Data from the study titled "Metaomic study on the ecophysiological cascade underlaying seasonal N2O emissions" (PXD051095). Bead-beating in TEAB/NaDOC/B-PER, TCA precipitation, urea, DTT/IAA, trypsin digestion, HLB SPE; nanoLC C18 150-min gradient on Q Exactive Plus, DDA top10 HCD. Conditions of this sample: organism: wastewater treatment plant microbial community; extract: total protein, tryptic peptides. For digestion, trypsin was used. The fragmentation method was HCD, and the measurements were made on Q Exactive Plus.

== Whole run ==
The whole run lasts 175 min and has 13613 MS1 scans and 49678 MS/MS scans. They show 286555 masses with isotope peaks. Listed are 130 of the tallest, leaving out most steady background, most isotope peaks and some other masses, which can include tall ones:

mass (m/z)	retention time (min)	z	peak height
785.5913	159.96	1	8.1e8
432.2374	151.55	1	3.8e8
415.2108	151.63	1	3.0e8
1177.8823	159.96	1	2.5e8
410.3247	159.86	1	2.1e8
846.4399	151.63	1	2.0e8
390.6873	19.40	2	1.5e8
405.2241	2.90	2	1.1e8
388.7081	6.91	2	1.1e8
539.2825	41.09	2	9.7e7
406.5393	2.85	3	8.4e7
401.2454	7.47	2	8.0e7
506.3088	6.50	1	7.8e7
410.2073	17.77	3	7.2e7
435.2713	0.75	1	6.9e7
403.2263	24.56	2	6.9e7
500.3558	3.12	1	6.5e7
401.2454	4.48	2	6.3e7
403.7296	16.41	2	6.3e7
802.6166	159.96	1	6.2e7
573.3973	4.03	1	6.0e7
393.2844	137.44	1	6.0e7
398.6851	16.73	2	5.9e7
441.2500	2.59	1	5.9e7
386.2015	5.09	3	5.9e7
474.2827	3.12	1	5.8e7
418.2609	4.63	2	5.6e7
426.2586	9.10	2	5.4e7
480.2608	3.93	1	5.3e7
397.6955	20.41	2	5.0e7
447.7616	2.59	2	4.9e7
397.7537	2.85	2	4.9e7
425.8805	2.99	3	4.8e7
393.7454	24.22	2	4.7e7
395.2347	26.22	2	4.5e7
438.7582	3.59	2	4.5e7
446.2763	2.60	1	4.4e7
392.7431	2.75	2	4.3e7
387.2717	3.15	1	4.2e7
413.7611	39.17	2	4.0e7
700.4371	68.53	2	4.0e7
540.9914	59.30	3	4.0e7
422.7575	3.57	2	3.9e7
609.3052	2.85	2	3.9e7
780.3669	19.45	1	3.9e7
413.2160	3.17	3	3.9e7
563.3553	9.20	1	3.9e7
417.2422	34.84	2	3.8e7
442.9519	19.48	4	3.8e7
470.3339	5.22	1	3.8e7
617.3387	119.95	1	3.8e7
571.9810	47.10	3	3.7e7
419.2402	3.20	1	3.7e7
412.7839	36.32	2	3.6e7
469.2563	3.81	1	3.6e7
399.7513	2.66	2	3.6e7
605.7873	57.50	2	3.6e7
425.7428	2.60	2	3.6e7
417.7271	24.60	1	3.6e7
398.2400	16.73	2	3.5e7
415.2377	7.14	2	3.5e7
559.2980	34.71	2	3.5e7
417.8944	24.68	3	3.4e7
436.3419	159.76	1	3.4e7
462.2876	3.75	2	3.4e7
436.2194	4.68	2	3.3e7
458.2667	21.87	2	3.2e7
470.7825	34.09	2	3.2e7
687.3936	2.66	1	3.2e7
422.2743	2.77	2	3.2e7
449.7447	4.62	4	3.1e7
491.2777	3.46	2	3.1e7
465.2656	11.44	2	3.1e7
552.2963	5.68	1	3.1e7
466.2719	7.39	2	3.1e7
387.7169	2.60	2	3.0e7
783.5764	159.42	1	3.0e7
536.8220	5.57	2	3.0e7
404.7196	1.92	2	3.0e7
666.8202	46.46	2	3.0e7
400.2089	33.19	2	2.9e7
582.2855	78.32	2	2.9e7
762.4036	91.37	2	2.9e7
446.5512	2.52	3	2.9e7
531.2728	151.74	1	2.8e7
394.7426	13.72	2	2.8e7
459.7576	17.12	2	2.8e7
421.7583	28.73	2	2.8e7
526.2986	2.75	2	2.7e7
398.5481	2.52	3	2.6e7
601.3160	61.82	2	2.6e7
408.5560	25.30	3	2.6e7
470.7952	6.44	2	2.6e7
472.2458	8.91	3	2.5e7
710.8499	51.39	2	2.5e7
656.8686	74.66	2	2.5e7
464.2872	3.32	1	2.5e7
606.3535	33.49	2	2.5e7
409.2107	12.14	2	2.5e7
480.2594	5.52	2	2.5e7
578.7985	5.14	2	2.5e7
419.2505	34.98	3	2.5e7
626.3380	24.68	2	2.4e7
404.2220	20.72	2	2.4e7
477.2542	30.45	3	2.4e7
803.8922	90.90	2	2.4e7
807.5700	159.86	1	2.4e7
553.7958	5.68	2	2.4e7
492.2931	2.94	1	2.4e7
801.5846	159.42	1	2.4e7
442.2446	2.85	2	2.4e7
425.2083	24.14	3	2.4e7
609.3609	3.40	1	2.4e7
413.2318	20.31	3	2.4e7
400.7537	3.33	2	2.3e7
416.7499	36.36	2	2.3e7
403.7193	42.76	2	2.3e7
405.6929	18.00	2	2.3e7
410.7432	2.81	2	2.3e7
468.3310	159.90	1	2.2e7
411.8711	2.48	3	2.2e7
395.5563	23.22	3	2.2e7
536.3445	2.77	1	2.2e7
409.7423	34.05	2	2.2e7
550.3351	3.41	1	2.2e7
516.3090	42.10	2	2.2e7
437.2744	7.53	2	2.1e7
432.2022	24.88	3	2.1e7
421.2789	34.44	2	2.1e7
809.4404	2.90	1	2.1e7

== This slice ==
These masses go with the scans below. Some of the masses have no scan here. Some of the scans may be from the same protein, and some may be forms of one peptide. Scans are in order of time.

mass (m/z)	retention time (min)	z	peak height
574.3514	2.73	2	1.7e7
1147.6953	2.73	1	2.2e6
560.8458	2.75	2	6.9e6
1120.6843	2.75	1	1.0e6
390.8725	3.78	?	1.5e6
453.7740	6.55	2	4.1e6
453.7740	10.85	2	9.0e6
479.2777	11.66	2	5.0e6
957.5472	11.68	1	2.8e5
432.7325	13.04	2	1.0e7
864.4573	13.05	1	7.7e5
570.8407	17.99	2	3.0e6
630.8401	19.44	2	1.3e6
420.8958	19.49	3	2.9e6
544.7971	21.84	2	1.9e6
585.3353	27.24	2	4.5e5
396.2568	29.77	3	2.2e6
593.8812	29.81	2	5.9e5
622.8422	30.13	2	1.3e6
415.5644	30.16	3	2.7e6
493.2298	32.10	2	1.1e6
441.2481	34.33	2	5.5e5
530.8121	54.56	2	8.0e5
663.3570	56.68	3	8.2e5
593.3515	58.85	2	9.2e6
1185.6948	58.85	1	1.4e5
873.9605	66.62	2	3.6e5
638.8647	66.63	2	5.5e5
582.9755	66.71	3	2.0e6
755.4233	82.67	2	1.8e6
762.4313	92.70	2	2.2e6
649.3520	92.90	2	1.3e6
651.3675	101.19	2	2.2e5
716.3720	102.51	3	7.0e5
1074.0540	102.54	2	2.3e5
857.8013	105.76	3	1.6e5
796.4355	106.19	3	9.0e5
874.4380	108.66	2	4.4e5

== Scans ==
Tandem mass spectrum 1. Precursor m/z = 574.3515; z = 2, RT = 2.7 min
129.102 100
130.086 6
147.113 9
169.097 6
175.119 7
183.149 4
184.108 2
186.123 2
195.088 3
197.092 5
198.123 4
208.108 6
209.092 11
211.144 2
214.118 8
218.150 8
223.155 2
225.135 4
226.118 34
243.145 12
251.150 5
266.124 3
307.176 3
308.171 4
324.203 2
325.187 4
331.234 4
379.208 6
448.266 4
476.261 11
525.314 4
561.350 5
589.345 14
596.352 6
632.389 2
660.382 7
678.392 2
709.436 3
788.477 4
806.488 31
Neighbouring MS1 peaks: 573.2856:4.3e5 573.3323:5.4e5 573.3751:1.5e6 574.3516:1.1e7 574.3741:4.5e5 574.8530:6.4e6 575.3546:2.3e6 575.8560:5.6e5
Annotation:
129.10 y1-H2O
130.09 y1-NH3
147.11 y1
186.12 a2
197.09 b2-NH3
214.12 b2
218.15 y2
266.12 int. AGH
308.17 int. GHL
324.20 b3-H2O
325.19 b3-NH3
331.23 y3
379.21 int. LAGH
476.26 int. PLAGH
525.31 y5
589.35 int. PLAGHL
596.35 y6
709.44 y7
806.49 y8
Peptide: VNKPLAGHLAK
Match confidence: secure, 99%

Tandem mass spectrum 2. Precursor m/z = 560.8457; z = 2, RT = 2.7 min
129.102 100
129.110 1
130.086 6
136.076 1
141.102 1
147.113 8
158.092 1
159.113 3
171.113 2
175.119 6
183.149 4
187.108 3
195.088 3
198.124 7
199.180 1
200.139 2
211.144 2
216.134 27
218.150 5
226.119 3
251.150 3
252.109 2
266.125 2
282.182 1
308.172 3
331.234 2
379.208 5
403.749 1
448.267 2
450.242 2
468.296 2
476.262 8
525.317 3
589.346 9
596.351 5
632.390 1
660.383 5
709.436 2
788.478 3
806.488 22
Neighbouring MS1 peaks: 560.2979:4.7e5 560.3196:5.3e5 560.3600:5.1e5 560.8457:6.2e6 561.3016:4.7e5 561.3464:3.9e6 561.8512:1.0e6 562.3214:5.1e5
Annotation:
129.10 y1-H2O
130.09 y1-NH3
147.11 y1
159.11 a2
187.11 b2
200.14 y2-H2O
218.15 y2
266.13 int. AGH
282.18 int. PLA
308.17 int. GHL
331.23 y3
379.21 int. LAGH
403.75 y8^2+
468.30 y4
476.26 int. PLAGH
525.32 y5
589.35 int. PLAGHL
596.35 y6
709.44 y7
806.49 y8
Peptide: VSKPLAGHLAK
Match confidence: secure, 99%

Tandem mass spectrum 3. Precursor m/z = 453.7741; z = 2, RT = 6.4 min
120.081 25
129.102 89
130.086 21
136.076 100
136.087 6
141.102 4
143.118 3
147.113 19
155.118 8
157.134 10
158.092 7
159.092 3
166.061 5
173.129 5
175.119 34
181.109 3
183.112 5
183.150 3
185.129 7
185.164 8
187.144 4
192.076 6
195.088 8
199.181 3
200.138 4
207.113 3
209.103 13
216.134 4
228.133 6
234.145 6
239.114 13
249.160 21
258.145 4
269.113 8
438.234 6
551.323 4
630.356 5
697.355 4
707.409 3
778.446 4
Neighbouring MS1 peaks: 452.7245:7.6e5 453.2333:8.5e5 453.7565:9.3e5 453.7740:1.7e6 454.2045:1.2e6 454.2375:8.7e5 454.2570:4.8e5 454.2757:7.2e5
Annotation:
120.08 imm F
129.10 y1-H2O
130.09 y1-NH3
147.11 y1
183.11 b2-NH3
200.14 b2
216.13 y2-H2O
228.13 int. AGV
234.15 y2
438.23 y4
551.32 y5
707.41 y7
778.45 y8
Peptide: KAGVIGFSK
Match confidence: secure, 99%

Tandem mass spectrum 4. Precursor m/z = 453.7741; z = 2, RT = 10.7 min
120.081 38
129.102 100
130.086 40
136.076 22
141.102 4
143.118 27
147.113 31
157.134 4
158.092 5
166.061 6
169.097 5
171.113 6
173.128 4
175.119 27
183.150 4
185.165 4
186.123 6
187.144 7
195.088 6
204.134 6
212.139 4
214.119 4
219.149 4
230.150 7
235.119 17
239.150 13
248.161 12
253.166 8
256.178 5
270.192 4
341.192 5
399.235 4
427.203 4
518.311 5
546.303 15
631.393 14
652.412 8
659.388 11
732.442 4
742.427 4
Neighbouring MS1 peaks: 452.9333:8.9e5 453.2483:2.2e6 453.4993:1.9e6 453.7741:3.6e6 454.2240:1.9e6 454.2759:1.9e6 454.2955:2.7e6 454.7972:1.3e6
Annotation:
120.08 imm F
129.10 y1-H2O
130.09 y1-NH3
147.11 y1
230.15 y2-H2O
239.15 b3-H2O
248.16 y2
399.24 b5
518.31 a6
546.30 b6
631.39 a7
659.39 b7
742.43 b8-H2O
Peptide: KAGAAFLTK
Match confidence: favoured, 75%

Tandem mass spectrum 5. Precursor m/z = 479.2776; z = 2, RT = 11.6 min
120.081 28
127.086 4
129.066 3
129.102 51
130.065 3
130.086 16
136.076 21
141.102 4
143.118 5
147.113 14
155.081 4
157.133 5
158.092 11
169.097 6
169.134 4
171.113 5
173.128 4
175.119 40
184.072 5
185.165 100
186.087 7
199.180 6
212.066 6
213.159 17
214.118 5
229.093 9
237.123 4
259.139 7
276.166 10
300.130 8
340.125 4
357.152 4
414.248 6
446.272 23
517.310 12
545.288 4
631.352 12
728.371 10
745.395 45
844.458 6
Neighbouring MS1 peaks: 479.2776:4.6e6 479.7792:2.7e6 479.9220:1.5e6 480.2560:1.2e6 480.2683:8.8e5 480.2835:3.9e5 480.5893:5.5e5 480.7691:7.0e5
Annotation:
129.07 int. AG
143.12 int. GI-CO
158.09 y1-NH3
171.11 int. GI
175.12 y1
185.17 a2
186.09 int. NA
213.16 b2
214.12 int. VN
229.09 int. NN
259.14 y2-NH3
276.17 y2
300.13 int. NNA
357.15 int. NNAG
446.27 y4
517.31 y5
631.35 y6
728.37 y7-NH3
745.40 y7
844.46 y8
Peptide: LVNNAGITR
Match confidence: secure, 99%

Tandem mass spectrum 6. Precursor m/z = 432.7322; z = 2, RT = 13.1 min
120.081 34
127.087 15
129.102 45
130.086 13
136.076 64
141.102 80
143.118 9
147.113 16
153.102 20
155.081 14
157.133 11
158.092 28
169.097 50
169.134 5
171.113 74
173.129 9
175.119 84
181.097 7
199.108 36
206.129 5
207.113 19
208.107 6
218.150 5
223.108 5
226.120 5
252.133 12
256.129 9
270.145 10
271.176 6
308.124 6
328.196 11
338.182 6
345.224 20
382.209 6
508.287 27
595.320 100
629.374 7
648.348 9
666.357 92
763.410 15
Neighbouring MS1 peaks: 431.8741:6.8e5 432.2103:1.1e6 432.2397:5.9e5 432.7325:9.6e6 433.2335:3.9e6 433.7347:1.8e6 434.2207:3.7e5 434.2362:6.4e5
Annotation:
136.08 imm Y
141.10 int. PA-CO
158.09 y1-NH3
169.10 int. PA
171.11 a2
175.12 y1
181.10 b2-H2O
199.11 b2
252.13 b3-H2O
256.13 int. PAS
270.15 b3
271.18 y2-NH3
308.12 int. SYG
328.20 y3-NH3
345.22 y3
382.21 y7^2+
508.29 y4
595.32 y5
648.35 y6-H2O
666.36 y6
763.41 y7
Peptide: TPASYGIR
Match confidence: secure, 99%

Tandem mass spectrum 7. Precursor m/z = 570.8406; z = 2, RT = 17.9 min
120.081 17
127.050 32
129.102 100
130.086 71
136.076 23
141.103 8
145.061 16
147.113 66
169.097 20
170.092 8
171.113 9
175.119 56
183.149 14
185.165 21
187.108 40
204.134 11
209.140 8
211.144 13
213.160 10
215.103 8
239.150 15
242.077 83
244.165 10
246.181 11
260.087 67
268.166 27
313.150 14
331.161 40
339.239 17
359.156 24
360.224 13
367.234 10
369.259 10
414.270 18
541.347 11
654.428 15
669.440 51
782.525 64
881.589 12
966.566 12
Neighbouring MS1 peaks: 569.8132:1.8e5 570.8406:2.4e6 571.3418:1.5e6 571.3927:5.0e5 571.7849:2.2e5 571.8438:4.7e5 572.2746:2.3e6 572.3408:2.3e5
Annotation:
127.05 b2-H2O
129.10 y1-H2O
130.09 y1-NH3
141.10 int. PA-CO
145.06 b2
147.11 y1
169.10 int. PA
171.11 int. AV
185.17 int. VI-CO
187.11 int. DV-CO
213.16 int. VI
215.10 int. DV
242.08 b3-H2O
246.18 y2
260.09 b3
268.17 int. PAV
331.16 a4
359.16 b4
369.26 int. IVR
414.27 y4
669.44 y6
782.53 y7
881.59 y8
Peptide: GSDVIVRPAVK
Match confidence: secure, 99%

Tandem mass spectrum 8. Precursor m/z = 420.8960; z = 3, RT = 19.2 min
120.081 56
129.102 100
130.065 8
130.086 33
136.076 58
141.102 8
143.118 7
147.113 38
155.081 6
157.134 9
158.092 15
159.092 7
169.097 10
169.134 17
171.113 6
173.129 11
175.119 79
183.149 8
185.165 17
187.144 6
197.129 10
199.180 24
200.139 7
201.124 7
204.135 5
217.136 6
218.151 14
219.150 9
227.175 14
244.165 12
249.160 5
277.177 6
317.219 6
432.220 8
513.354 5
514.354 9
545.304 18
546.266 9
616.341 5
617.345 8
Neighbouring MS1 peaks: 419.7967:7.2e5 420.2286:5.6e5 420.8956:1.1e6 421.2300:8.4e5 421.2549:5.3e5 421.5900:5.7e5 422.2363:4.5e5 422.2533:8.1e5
Annotation:
158.09 y1-NH3
175.12 y1
432.22 y3
545.30 y4
546.27 b4
616.34 y5
Peptide: LREM(+15.99)VALQER
Match confidence: secure, 99%

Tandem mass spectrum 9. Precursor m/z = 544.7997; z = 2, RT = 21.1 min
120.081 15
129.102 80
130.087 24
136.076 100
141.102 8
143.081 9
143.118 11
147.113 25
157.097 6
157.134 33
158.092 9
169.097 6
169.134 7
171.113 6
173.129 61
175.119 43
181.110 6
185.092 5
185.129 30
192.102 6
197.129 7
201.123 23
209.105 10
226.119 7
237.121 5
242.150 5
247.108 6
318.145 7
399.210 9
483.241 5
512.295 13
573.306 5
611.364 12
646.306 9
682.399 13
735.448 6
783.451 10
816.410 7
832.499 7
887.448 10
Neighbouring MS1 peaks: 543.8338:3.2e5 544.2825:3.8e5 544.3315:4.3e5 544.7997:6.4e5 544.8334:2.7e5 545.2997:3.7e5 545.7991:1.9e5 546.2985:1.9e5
Annotation:
136.08 imm Y
143.08 b2
158.09 y1-NH3
175.12 y1
399.21 y3
512.30 y4
611.36 y5
682.40 y6
783.45 y7
Peptide: AAYTAVISHR
Match confidence: probable, 90%

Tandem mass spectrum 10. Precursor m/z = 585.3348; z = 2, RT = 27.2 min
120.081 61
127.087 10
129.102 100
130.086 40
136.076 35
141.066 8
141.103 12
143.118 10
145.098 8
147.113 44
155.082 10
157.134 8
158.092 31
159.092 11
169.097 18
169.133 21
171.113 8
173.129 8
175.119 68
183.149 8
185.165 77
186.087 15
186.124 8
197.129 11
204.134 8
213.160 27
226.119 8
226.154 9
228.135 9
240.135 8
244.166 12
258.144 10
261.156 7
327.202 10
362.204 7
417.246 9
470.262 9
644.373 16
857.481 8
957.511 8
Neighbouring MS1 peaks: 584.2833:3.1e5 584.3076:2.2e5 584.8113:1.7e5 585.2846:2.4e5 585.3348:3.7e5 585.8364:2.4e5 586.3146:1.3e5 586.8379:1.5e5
Annotation:
129.10 y1-H2O
130.09 y1-NH3
147.11 y1
185.17 a2
213.16 b2
228.14 int. GGI
327.20 b3
417.25 y4
644.37 y7
957.51 y10
Peptide: LVNAQGGINGVK
Match confidence: probable, 90%

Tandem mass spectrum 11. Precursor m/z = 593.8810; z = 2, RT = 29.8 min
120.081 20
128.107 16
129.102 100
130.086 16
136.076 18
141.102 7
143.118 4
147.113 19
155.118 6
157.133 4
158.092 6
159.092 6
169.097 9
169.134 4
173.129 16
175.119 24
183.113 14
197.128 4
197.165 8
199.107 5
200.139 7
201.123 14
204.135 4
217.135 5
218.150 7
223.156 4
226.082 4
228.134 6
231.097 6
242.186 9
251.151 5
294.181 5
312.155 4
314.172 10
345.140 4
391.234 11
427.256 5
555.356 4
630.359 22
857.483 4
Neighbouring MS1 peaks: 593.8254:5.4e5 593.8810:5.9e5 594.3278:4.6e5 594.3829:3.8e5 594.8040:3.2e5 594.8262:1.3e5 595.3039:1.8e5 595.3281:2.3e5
Annotation:
120.08 imm F
129.10 y1-H2O
130.09 y1-NH3
147.11 y1
242.19 b2
294.18 y2
391.23 y3
555.36 b5
Peptide: KIEAIIKPFK
Match confidence: secure, 99%

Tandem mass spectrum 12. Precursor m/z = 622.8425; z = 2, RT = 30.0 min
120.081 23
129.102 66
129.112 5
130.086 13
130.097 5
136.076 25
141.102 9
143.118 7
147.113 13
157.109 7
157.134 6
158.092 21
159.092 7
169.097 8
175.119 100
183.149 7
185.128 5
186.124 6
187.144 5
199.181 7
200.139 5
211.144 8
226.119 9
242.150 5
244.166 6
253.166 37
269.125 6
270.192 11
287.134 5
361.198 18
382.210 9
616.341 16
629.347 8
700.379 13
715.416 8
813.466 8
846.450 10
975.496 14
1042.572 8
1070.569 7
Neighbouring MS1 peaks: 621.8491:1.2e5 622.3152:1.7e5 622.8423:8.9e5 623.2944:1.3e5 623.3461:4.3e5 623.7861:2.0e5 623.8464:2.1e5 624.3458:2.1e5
Annotation:
129.11 imm R
157.11 y1-H2O
157.13 int. AL-CO
158.09 y1-NH3
175.12 y1
185.13 int. AL
242.15 int. LQ
253.17 b2-NH3
270.19 b2
287.13 y2-NH3
382.21 b3-NH3
616.34 y5
629.35 b5
700.38 b6
715.42 y6
813.47 b7
846.45 y7
975.50 y8
1042.57 a9
1070.57 b9
Peptide: LREMVALQER
Match confidence: secure, 99%

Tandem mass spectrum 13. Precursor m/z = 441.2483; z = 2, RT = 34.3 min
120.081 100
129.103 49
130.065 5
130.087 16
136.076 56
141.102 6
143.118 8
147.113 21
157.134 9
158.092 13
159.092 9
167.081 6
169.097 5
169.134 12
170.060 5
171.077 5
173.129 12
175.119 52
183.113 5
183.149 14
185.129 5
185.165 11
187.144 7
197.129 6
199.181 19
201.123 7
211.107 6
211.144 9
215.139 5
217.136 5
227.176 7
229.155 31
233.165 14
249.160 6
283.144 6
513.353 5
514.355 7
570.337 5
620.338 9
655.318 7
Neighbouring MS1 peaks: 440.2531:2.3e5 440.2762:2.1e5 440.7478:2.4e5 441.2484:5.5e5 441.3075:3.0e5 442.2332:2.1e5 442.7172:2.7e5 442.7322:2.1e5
Annotation: -
Peptide: unknown

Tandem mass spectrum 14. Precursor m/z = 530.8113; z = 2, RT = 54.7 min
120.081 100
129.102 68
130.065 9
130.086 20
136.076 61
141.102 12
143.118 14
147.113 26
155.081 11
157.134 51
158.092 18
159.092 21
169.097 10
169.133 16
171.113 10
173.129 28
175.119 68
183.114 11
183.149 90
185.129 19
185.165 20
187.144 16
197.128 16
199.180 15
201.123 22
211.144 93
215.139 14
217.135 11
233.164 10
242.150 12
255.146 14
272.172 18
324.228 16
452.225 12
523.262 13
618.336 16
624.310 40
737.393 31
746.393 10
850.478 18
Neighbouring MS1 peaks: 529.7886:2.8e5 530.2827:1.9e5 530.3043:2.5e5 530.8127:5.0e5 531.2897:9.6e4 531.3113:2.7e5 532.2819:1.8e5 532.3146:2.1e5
Annotation:
136.08 imm Y
158.09 y1-NH3
175.12 y1
183.15 a2
187.14 int. IT-CO
197.13 int. IT-H2O
211.14 b2
215.14 int. IT
324.23 b3
452.23 y4
523.26 y5
624.31 y6
737.39 y7
850.48 y8
Peptide: IPLITAGYGR
Match confidence: secure, 99%

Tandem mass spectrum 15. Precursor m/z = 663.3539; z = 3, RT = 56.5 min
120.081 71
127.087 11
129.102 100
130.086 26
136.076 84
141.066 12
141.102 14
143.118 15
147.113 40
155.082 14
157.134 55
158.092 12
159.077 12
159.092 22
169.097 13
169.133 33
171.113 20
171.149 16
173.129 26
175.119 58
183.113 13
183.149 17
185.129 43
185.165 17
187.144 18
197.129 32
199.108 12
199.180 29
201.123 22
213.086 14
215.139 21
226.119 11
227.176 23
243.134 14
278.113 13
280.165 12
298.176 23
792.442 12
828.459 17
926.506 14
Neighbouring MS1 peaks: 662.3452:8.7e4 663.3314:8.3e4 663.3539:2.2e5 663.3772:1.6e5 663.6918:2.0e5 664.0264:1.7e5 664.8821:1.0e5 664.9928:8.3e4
Annotation:
129.10 y1-H2O
130.09 y1-NH3
147.11 y1
157.13 a2
185.13 b2
926.51 y10
Peptide: LAIENDVHAVGVSSLAAGHK
Match confidence: uncertain, 60%

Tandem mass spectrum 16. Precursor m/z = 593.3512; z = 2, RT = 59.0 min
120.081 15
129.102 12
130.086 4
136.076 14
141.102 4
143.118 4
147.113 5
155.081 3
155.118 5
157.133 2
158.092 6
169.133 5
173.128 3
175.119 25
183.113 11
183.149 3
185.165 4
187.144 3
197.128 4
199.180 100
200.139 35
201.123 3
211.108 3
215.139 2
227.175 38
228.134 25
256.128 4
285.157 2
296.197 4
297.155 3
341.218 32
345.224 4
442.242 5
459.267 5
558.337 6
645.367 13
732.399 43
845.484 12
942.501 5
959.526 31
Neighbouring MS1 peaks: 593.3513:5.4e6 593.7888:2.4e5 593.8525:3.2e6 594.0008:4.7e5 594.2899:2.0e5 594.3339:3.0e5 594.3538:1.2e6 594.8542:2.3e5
Annotation:
158.09 y1-NH3
173.13 int. IS-CO
175.12 y1
183.11 int. IS-H2O
199.18 a2
200.14 int. IN-CO
201.12 int. IS
227.18 b2
228.13 int. IN
285.16 int. NGL
341.22 b3
345.22 y3
442.24 y4-NH3
459.27 y4
558.34 y5
645.37 y6
732.40 y7
845.48 y8
942.50 y9-NH3
959.53 y9
Peptide: IINISSVNGLR
Match confidence: secure, 99%

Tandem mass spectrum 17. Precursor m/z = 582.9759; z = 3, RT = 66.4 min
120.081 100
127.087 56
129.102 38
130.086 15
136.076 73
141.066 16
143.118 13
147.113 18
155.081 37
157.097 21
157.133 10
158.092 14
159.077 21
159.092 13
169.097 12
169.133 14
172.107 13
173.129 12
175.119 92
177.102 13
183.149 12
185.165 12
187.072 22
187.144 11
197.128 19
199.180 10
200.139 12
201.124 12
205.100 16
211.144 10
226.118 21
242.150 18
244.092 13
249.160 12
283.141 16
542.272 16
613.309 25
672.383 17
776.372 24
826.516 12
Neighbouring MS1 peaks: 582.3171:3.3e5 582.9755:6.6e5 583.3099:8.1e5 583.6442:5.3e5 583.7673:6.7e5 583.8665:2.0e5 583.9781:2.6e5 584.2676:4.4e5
Annotation:
127.09 a2
136.08 imm Y
155.08 b2
158.09 y1-NH3
159.09 imm W
175.12 y1
283.14 b3
672.38 y5
Peptide: GPQATMYAVRPWTIR
Match confidence: probable, 90%

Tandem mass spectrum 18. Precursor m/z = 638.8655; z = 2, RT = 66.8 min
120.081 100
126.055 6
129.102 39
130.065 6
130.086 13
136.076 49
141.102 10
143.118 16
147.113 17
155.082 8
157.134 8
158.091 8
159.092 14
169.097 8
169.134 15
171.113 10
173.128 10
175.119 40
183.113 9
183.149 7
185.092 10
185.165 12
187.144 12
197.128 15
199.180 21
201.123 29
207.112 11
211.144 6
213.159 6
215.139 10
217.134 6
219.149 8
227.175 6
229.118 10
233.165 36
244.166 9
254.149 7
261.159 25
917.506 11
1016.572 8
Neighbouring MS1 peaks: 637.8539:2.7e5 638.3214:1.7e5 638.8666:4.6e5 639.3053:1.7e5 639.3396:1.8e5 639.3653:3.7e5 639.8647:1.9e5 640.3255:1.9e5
Annotation:
120.08 imm F
158.09 y1-NH3
175.12 y1
233.17 a2
261.16 b2
917.51 y8
1016.57 y9
Peptide: IFVSTVEQVVR
Match confidence: probable, 90%

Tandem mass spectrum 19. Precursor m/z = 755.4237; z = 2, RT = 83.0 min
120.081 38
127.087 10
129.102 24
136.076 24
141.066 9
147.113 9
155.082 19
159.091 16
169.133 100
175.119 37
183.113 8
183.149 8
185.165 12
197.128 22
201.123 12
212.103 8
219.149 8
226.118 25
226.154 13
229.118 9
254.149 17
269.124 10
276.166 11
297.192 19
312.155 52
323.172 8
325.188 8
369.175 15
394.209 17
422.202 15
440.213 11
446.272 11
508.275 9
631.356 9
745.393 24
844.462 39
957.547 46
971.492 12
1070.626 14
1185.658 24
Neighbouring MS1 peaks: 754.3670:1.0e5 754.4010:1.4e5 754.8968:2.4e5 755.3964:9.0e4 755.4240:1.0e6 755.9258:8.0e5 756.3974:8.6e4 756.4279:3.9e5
Compared with scan 5, the neutral mass is about 552.29 Da heavier. The peaks in common include that scan's y1, y2, y4, y6, y7 and y8.
Annotation:
175.12 y1
226.12 b3
254.15 int. GPV
276.17 y2
297.19 a4
312.16 int. PVD
325.19 b4
369.18 int. GPVD
422.20 b5-H2O
440.21 b5
446.27 y4
631.36 y6
745.39 y7
844.46 y8
957.55 y9
1070.63 y10
1185.66 y11
Peptide: AGPVDILVNNAGITR
Match confidence: secure, 99%

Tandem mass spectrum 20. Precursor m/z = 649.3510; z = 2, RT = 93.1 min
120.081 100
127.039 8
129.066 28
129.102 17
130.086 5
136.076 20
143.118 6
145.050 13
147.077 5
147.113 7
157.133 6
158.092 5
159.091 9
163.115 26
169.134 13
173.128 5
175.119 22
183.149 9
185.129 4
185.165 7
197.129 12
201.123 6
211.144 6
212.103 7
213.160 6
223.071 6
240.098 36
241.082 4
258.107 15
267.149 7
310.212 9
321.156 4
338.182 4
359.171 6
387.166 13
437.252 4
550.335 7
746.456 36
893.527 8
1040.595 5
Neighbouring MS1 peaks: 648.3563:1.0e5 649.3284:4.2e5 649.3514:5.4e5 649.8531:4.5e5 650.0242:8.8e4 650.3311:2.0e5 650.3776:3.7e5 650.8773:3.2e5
Annotation:
120.08 imm F
136.08 imm Y
158.09 y1-NH3
169.13 int. PV-CO
175.12 y1
185.17 int. VL-CO
197.13 int. PV
213.16 int. VL
240.10 b2-H2O
241.08 b2-NH3
258.11 b2
310.21 int. PVL
321.16 y2-NH3
338.18 y2
387.17 b3-H2O
437.25 y3
550.34 y4
746.46 y6
893.53 y7
1040.60 y8
Peptide: EQFFPVLVYR
Match confidence: secure, 99%

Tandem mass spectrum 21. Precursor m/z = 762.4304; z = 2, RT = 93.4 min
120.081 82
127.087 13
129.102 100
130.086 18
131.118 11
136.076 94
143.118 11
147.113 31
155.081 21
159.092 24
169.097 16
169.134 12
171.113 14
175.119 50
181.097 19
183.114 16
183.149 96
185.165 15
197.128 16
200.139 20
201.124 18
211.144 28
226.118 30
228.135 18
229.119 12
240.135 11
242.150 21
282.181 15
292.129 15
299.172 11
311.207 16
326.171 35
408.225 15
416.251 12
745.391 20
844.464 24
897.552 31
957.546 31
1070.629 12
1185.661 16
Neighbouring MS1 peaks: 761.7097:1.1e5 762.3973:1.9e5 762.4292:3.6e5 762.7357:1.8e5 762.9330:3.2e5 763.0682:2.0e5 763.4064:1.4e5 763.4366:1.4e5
Compared with scan 5, this peptide measures about 566.31 Da heavier. Shared peaks include that scan's y1, y7 and y8.
Annotation:
175.12 y1
226.12 b3
745.39 y7
844.46 y8
957.55 y9
1070.63 y10
1185.66 y11
Peptide: AGPIDILVNNAGITR
Match confidence: secure, 99%

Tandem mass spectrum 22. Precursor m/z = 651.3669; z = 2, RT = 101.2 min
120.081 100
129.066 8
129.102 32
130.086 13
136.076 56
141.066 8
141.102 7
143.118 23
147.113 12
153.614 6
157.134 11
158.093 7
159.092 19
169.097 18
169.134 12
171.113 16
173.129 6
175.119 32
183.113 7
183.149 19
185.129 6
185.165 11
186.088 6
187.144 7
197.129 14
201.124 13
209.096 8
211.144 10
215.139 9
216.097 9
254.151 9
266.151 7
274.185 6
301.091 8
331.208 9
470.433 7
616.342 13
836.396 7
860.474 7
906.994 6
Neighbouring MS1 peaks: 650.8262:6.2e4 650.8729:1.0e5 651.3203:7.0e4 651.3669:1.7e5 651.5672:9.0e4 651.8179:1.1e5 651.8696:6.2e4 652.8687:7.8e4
Annotation:
143.12 a2
158.09 y1-NH3
171.11 b2
175.12 y1
274.19 y2
331.21 y3
616.34 y6
860.47 y8
Peptide: GLLSAMLGVEGVR
Match confidence: secure, 99%

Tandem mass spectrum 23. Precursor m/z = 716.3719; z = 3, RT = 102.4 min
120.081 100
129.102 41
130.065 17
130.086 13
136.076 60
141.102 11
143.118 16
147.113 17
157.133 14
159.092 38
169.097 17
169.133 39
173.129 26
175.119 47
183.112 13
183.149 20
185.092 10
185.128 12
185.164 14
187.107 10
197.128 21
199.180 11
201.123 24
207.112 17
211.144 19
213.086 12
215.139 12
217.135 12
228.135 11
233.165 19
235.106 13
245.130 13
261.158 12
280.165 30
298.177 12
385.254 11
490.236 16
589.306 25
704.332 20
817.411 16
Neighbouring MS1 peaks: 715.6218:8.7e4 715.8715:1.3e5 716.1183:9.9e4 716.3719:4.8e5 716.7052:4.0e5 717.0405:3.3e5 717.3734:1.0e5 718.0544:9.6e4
Annotation:
120.08 imm F
175.12 y1
233.17 a2
261.16 b2
280.17 int. PVT-H2O
298.18 int. PVT
490.24 y4
589.31 y5
704.33 y6
817.41 y7
Peptide: IFTDDGVSVPVTVLDVSNNR
Match confidence: probable, 90%

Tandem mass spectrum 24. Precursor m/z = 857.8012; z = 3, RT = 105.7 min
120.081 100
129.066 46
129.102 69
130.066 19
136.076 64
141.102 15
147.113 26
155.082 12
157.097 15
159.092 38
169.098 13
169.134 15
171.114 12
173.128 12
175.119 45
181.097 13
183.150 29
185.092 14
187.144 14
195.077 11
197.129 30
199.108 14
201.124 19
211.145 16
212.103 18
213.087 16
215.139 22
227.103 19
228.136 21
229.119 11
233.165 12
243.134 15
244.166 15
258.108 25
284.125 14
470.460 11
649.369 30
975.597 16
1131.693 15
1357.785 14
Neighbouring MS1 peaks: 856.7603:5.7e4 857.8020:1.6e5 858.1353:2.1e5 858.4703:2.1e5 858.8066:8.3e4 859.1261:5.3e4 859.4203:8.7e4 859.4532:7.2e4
Annotation:
129.07 b2
136.08 imm Y
159.09 imm W
175.12 y1
258.11 b3
284.13 int. PEG
649.37 y5
975.60 y8
1131.69 y10
1357.79 y12
Peptide: GAELETLNWVTPEGVVVKPLYTR
Match confidence: probable, 85%

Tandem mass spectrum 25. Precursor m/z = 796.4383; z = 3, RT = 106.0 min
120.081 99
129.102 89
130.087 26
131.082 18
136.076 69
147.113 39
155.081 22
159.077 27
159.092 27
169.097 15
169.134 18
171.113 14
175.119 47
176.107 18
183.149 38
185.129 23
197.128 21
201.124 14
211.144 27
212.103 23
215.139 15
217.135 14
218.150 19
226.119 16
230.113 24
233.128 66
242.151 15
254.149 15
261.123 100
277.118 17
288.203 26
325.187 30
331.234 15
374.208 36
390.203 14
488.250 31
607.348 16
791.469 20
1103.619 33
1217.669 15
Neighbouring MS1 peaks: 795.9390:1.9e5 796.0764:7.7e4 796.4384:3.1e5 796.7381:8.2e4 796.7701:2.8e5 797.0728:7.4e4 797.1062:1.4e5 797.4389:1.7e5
Annotation:
120.08 imm F
129.10 y1-H2O
130.09 y1-NH3
131.08 a2
147.11 y1
159.08 b2
201.12 y2-NH3
212.10 int. ATG-H2O
218.15 y2
230.11 int. ATG
254.15 int. PGV
325.19 int. PGVA
331.23 y3
390.20 int. IFE
607.35 y5
791.47 y7
Peptide: SATQIKPGVATGDELQAIFELAK
Match confidence: probable, 90%

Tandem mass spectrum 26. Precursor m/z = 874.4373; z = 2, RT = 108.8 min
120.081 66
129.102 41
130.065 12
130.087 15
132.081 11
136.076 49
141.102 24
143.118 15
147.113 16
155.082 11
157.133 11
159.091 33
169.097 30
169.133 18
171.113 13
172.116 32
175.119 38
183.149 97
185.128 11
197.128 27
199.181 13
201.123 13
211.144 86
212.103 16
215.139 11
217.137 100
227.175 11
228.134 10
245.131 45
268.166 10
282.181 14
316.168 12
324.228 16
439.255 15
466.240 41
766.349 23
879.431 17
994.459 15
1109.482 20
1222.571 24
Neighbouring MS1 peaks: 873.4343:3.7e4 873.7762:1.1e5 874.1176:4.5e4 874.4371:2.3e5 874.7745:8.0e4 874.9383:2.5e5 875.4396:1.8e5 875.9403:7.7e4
Annotation:
136.08 imm Y
175.12 y1
217.14 a2
245.13 b2
282.18 int. IAP
316.17 b3
324.23 int. PIL
439.26 int. PILD
466.24 y4
766.35 y7
879.43 y8
994.46 y9
1109.48 y10
1222.57 y11
Peptide: MIAPILDDIANDYAGR
Match confidence: uncertain, 50%
Also possible: MIAPLLDDIANDYAGR, uncertain, 50%

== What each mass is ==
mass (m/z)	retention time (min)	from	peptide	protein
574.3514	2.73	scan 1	VNKPLAGHLAK	rplC
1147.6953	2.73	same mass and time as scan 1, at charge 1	VNKPLAGHLAK	rplC
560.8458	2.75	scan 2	VSKPLAGHLAK	a variant or close relative of rplC
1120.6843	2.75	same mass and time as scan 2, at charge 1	VSKPLAGHLAK	a variant or close relative of rplC
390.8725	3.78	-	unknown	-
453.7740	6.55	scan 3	KAGVIGFSK	a variant or close relative of 3-oxoacyl-[acyl-carrier-protein] reductase FabG (A0A080LSW6)
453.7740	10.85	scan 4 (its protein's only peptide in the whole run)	KAGAAFLTK (uncertain)	fkpA, if the peptide is right (rests on one peptide)
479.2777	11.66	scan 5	LVNNAGITR	3-oxoacyl-[acyl-carrier-protein] reductase FabG (A0A080LSW6)
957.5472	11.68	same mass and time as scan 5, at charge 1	LVNNAGITR	3-oxoacyl-[acyl-carrier-protein] reductase FabG (A0A080LSW6)
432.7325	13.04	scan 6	TPASYGIR	Thioredoxin (A0A6A7RWI1)
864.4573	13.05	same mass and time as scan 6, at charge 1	TPASYGIR	Thioredoxin (A0A6A7RWI1)
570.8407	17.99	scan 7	GSDVIVRPAVK	rplC
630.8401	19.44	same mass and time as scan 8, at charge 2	LREM(+15.99)VALQER	Hydroxylamine oxidoreductase (A0A1I4X7U1)
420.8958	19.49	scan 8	LREM(+15.99)VALQER	Hydroxylamine oxidoreductase (A0A1I4X7U1)
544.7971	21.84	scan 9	AAYTAVISHR	a variant or close relative of eno
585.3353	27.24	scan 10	LVNAQGGINGVK	a variant or close relative of Leucine-, isoleucine-, valine-, threonine-, and alanine-binding protein (A0A5S4EGQ2)
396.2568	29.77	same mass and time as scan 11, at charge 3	KIEAIIKPFK	Nitrogen regulatory protein P-II (A0A5S4EQC0)
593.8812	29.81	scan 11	KIEAIIKPFK	Nitrogen regulatory protein P-II (A0A5S4EQC0)
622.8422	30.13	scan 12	LREMVALQER	Hydroxylamine oxidoreductase (A0A1I4X7U1)
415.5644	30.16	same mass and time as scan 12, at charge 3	LREMVALQER	Hydroxylamine oxidoreductase (A0A1I4X7U1)
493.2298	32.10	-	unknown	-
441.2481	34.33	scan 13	unknown	-
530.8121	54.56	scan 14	IPLITAGYGR	Leucine-, isoleucine-, valine-, threonine-, and alanine-binding protein (A0A5S4EGQ2)
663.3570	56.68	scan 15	LAIENDVHAVGVSSLAAGHK (uncertain)	Methylmalonyl-CoA mutase (A0A5S4EMK9), if the peptide is right
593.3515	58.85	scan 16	IINISSVNGLR	a variant or close relative of 3-oxoacyl-[acyl-carrier-protein] reductase FabG (A0A080LSW6)
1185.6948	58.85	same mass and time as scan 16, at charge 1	IINISSVNGLR	a variant or close relative of 3-oxoacyl-[acyl-carrier-protein] reductase FabG (A0A080LSW6)
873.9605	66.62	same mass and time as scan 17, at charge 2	GPQATMYAVRPWTIR	Methylmalonyl-CoA mutase (A0A5S4EMK9)
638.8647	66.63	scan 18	IFVSTVEQVVR	Nitrogen regulatory protein P-II (A0A5S4EQC0)
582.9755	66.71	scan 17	GPQATMYAVRPWTIR	Methylmalonyl-CoA mutase (A0A5S4EMK9)
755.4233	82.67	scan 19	AGPVDILVNNAGITR	a variant or close relative of 3-oxoacyl-[acyl-carrier-protein] reductase FabG (A0A080LSW6)
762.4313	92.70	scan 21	AGPIDILVNNAGITR	3-oxoacyl-[acyl-carrier-protein] reductase FabG (A0A080LSW6)
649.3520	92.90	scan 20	EQFFPVLVYR	Leucine-, isoleucine-, valine-, threonine-, and alanine-binding protein (A0A5S4EGQ2)
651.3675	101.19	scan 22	GLLSAMLGVEGVR	Leucine-, isoleucine-, valine-, threonine-, and alanine-binding protein (A0A5S4EGQ2)
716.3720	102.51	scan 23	IFTDDGVSVPVTVLDVSNNR	rplC
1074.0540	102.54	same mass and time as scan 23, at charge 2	IFTDDGVSVPVTVLDVSNNR	rplC
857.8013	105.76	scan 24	GAELETLNWVTPEGVVVKPLYTR	a variant or close relative of Methylmalonyl-CoA mutase (A0A5S4EMK9)
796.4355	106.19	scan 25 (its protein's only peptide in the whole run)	SATQIKPGVATGDELQAIFELAK	Fructose-bisphosphate aldolase (A0A5S4EQB9) (rests on one peptide)
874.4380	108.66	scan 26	MIAPILDDIANDYAGR (I or L uncertain)	Thioredoxin (A0A6A7RWI1)

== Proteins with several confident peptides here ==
- Scans 1, 2, 7 and 23: 4 peptides of Large ribosomal subunit protein uL3 (rplC, A0A084Y6J1, Candidatus Accumulibacter) or of its close relatives.
- Scans 3, 5, 16, 19 and 21: 5 peptides of 3-oxoacyl-[acyl-carrier-protein] reductase FabG (fabG_5, A0A080LSW6, Candidatus Accumulibacter) or of its close relatives.
- Scans 6 and 26: 2 peptides of Thioredoxin (CRU78_12610, A0A6A7RWI1, Candidatus Accumulibacter). These scans cover residues 38-53 and 67-74 of its 108 residues.
- Scans 10, 14, 20 and 22: 4 peptides of Leucine-, isoleucine-, valine-, threonine-, and alanine-binding protein (ACCUM_1548, A0A5S4EGQ2, Candidatus Accumulibacter) or of its close relatives.
- Scans 11 and 18: 2 peptides of Nitrogen regulatory protein P-II (ACCUM_2871, A0A5S4EQC0, Candidatus Accumulibacter). These scans cover residues 3-12 and 91-101 of its 112 residues.
- Scans 17 and 24: 2 peptides of Methylmalonyl-CoA mutase (ACCUM_4111, A0A5S4EMK9, Candidatus Accumulibacter) or of its close relatives. Scan 15 may belong here too.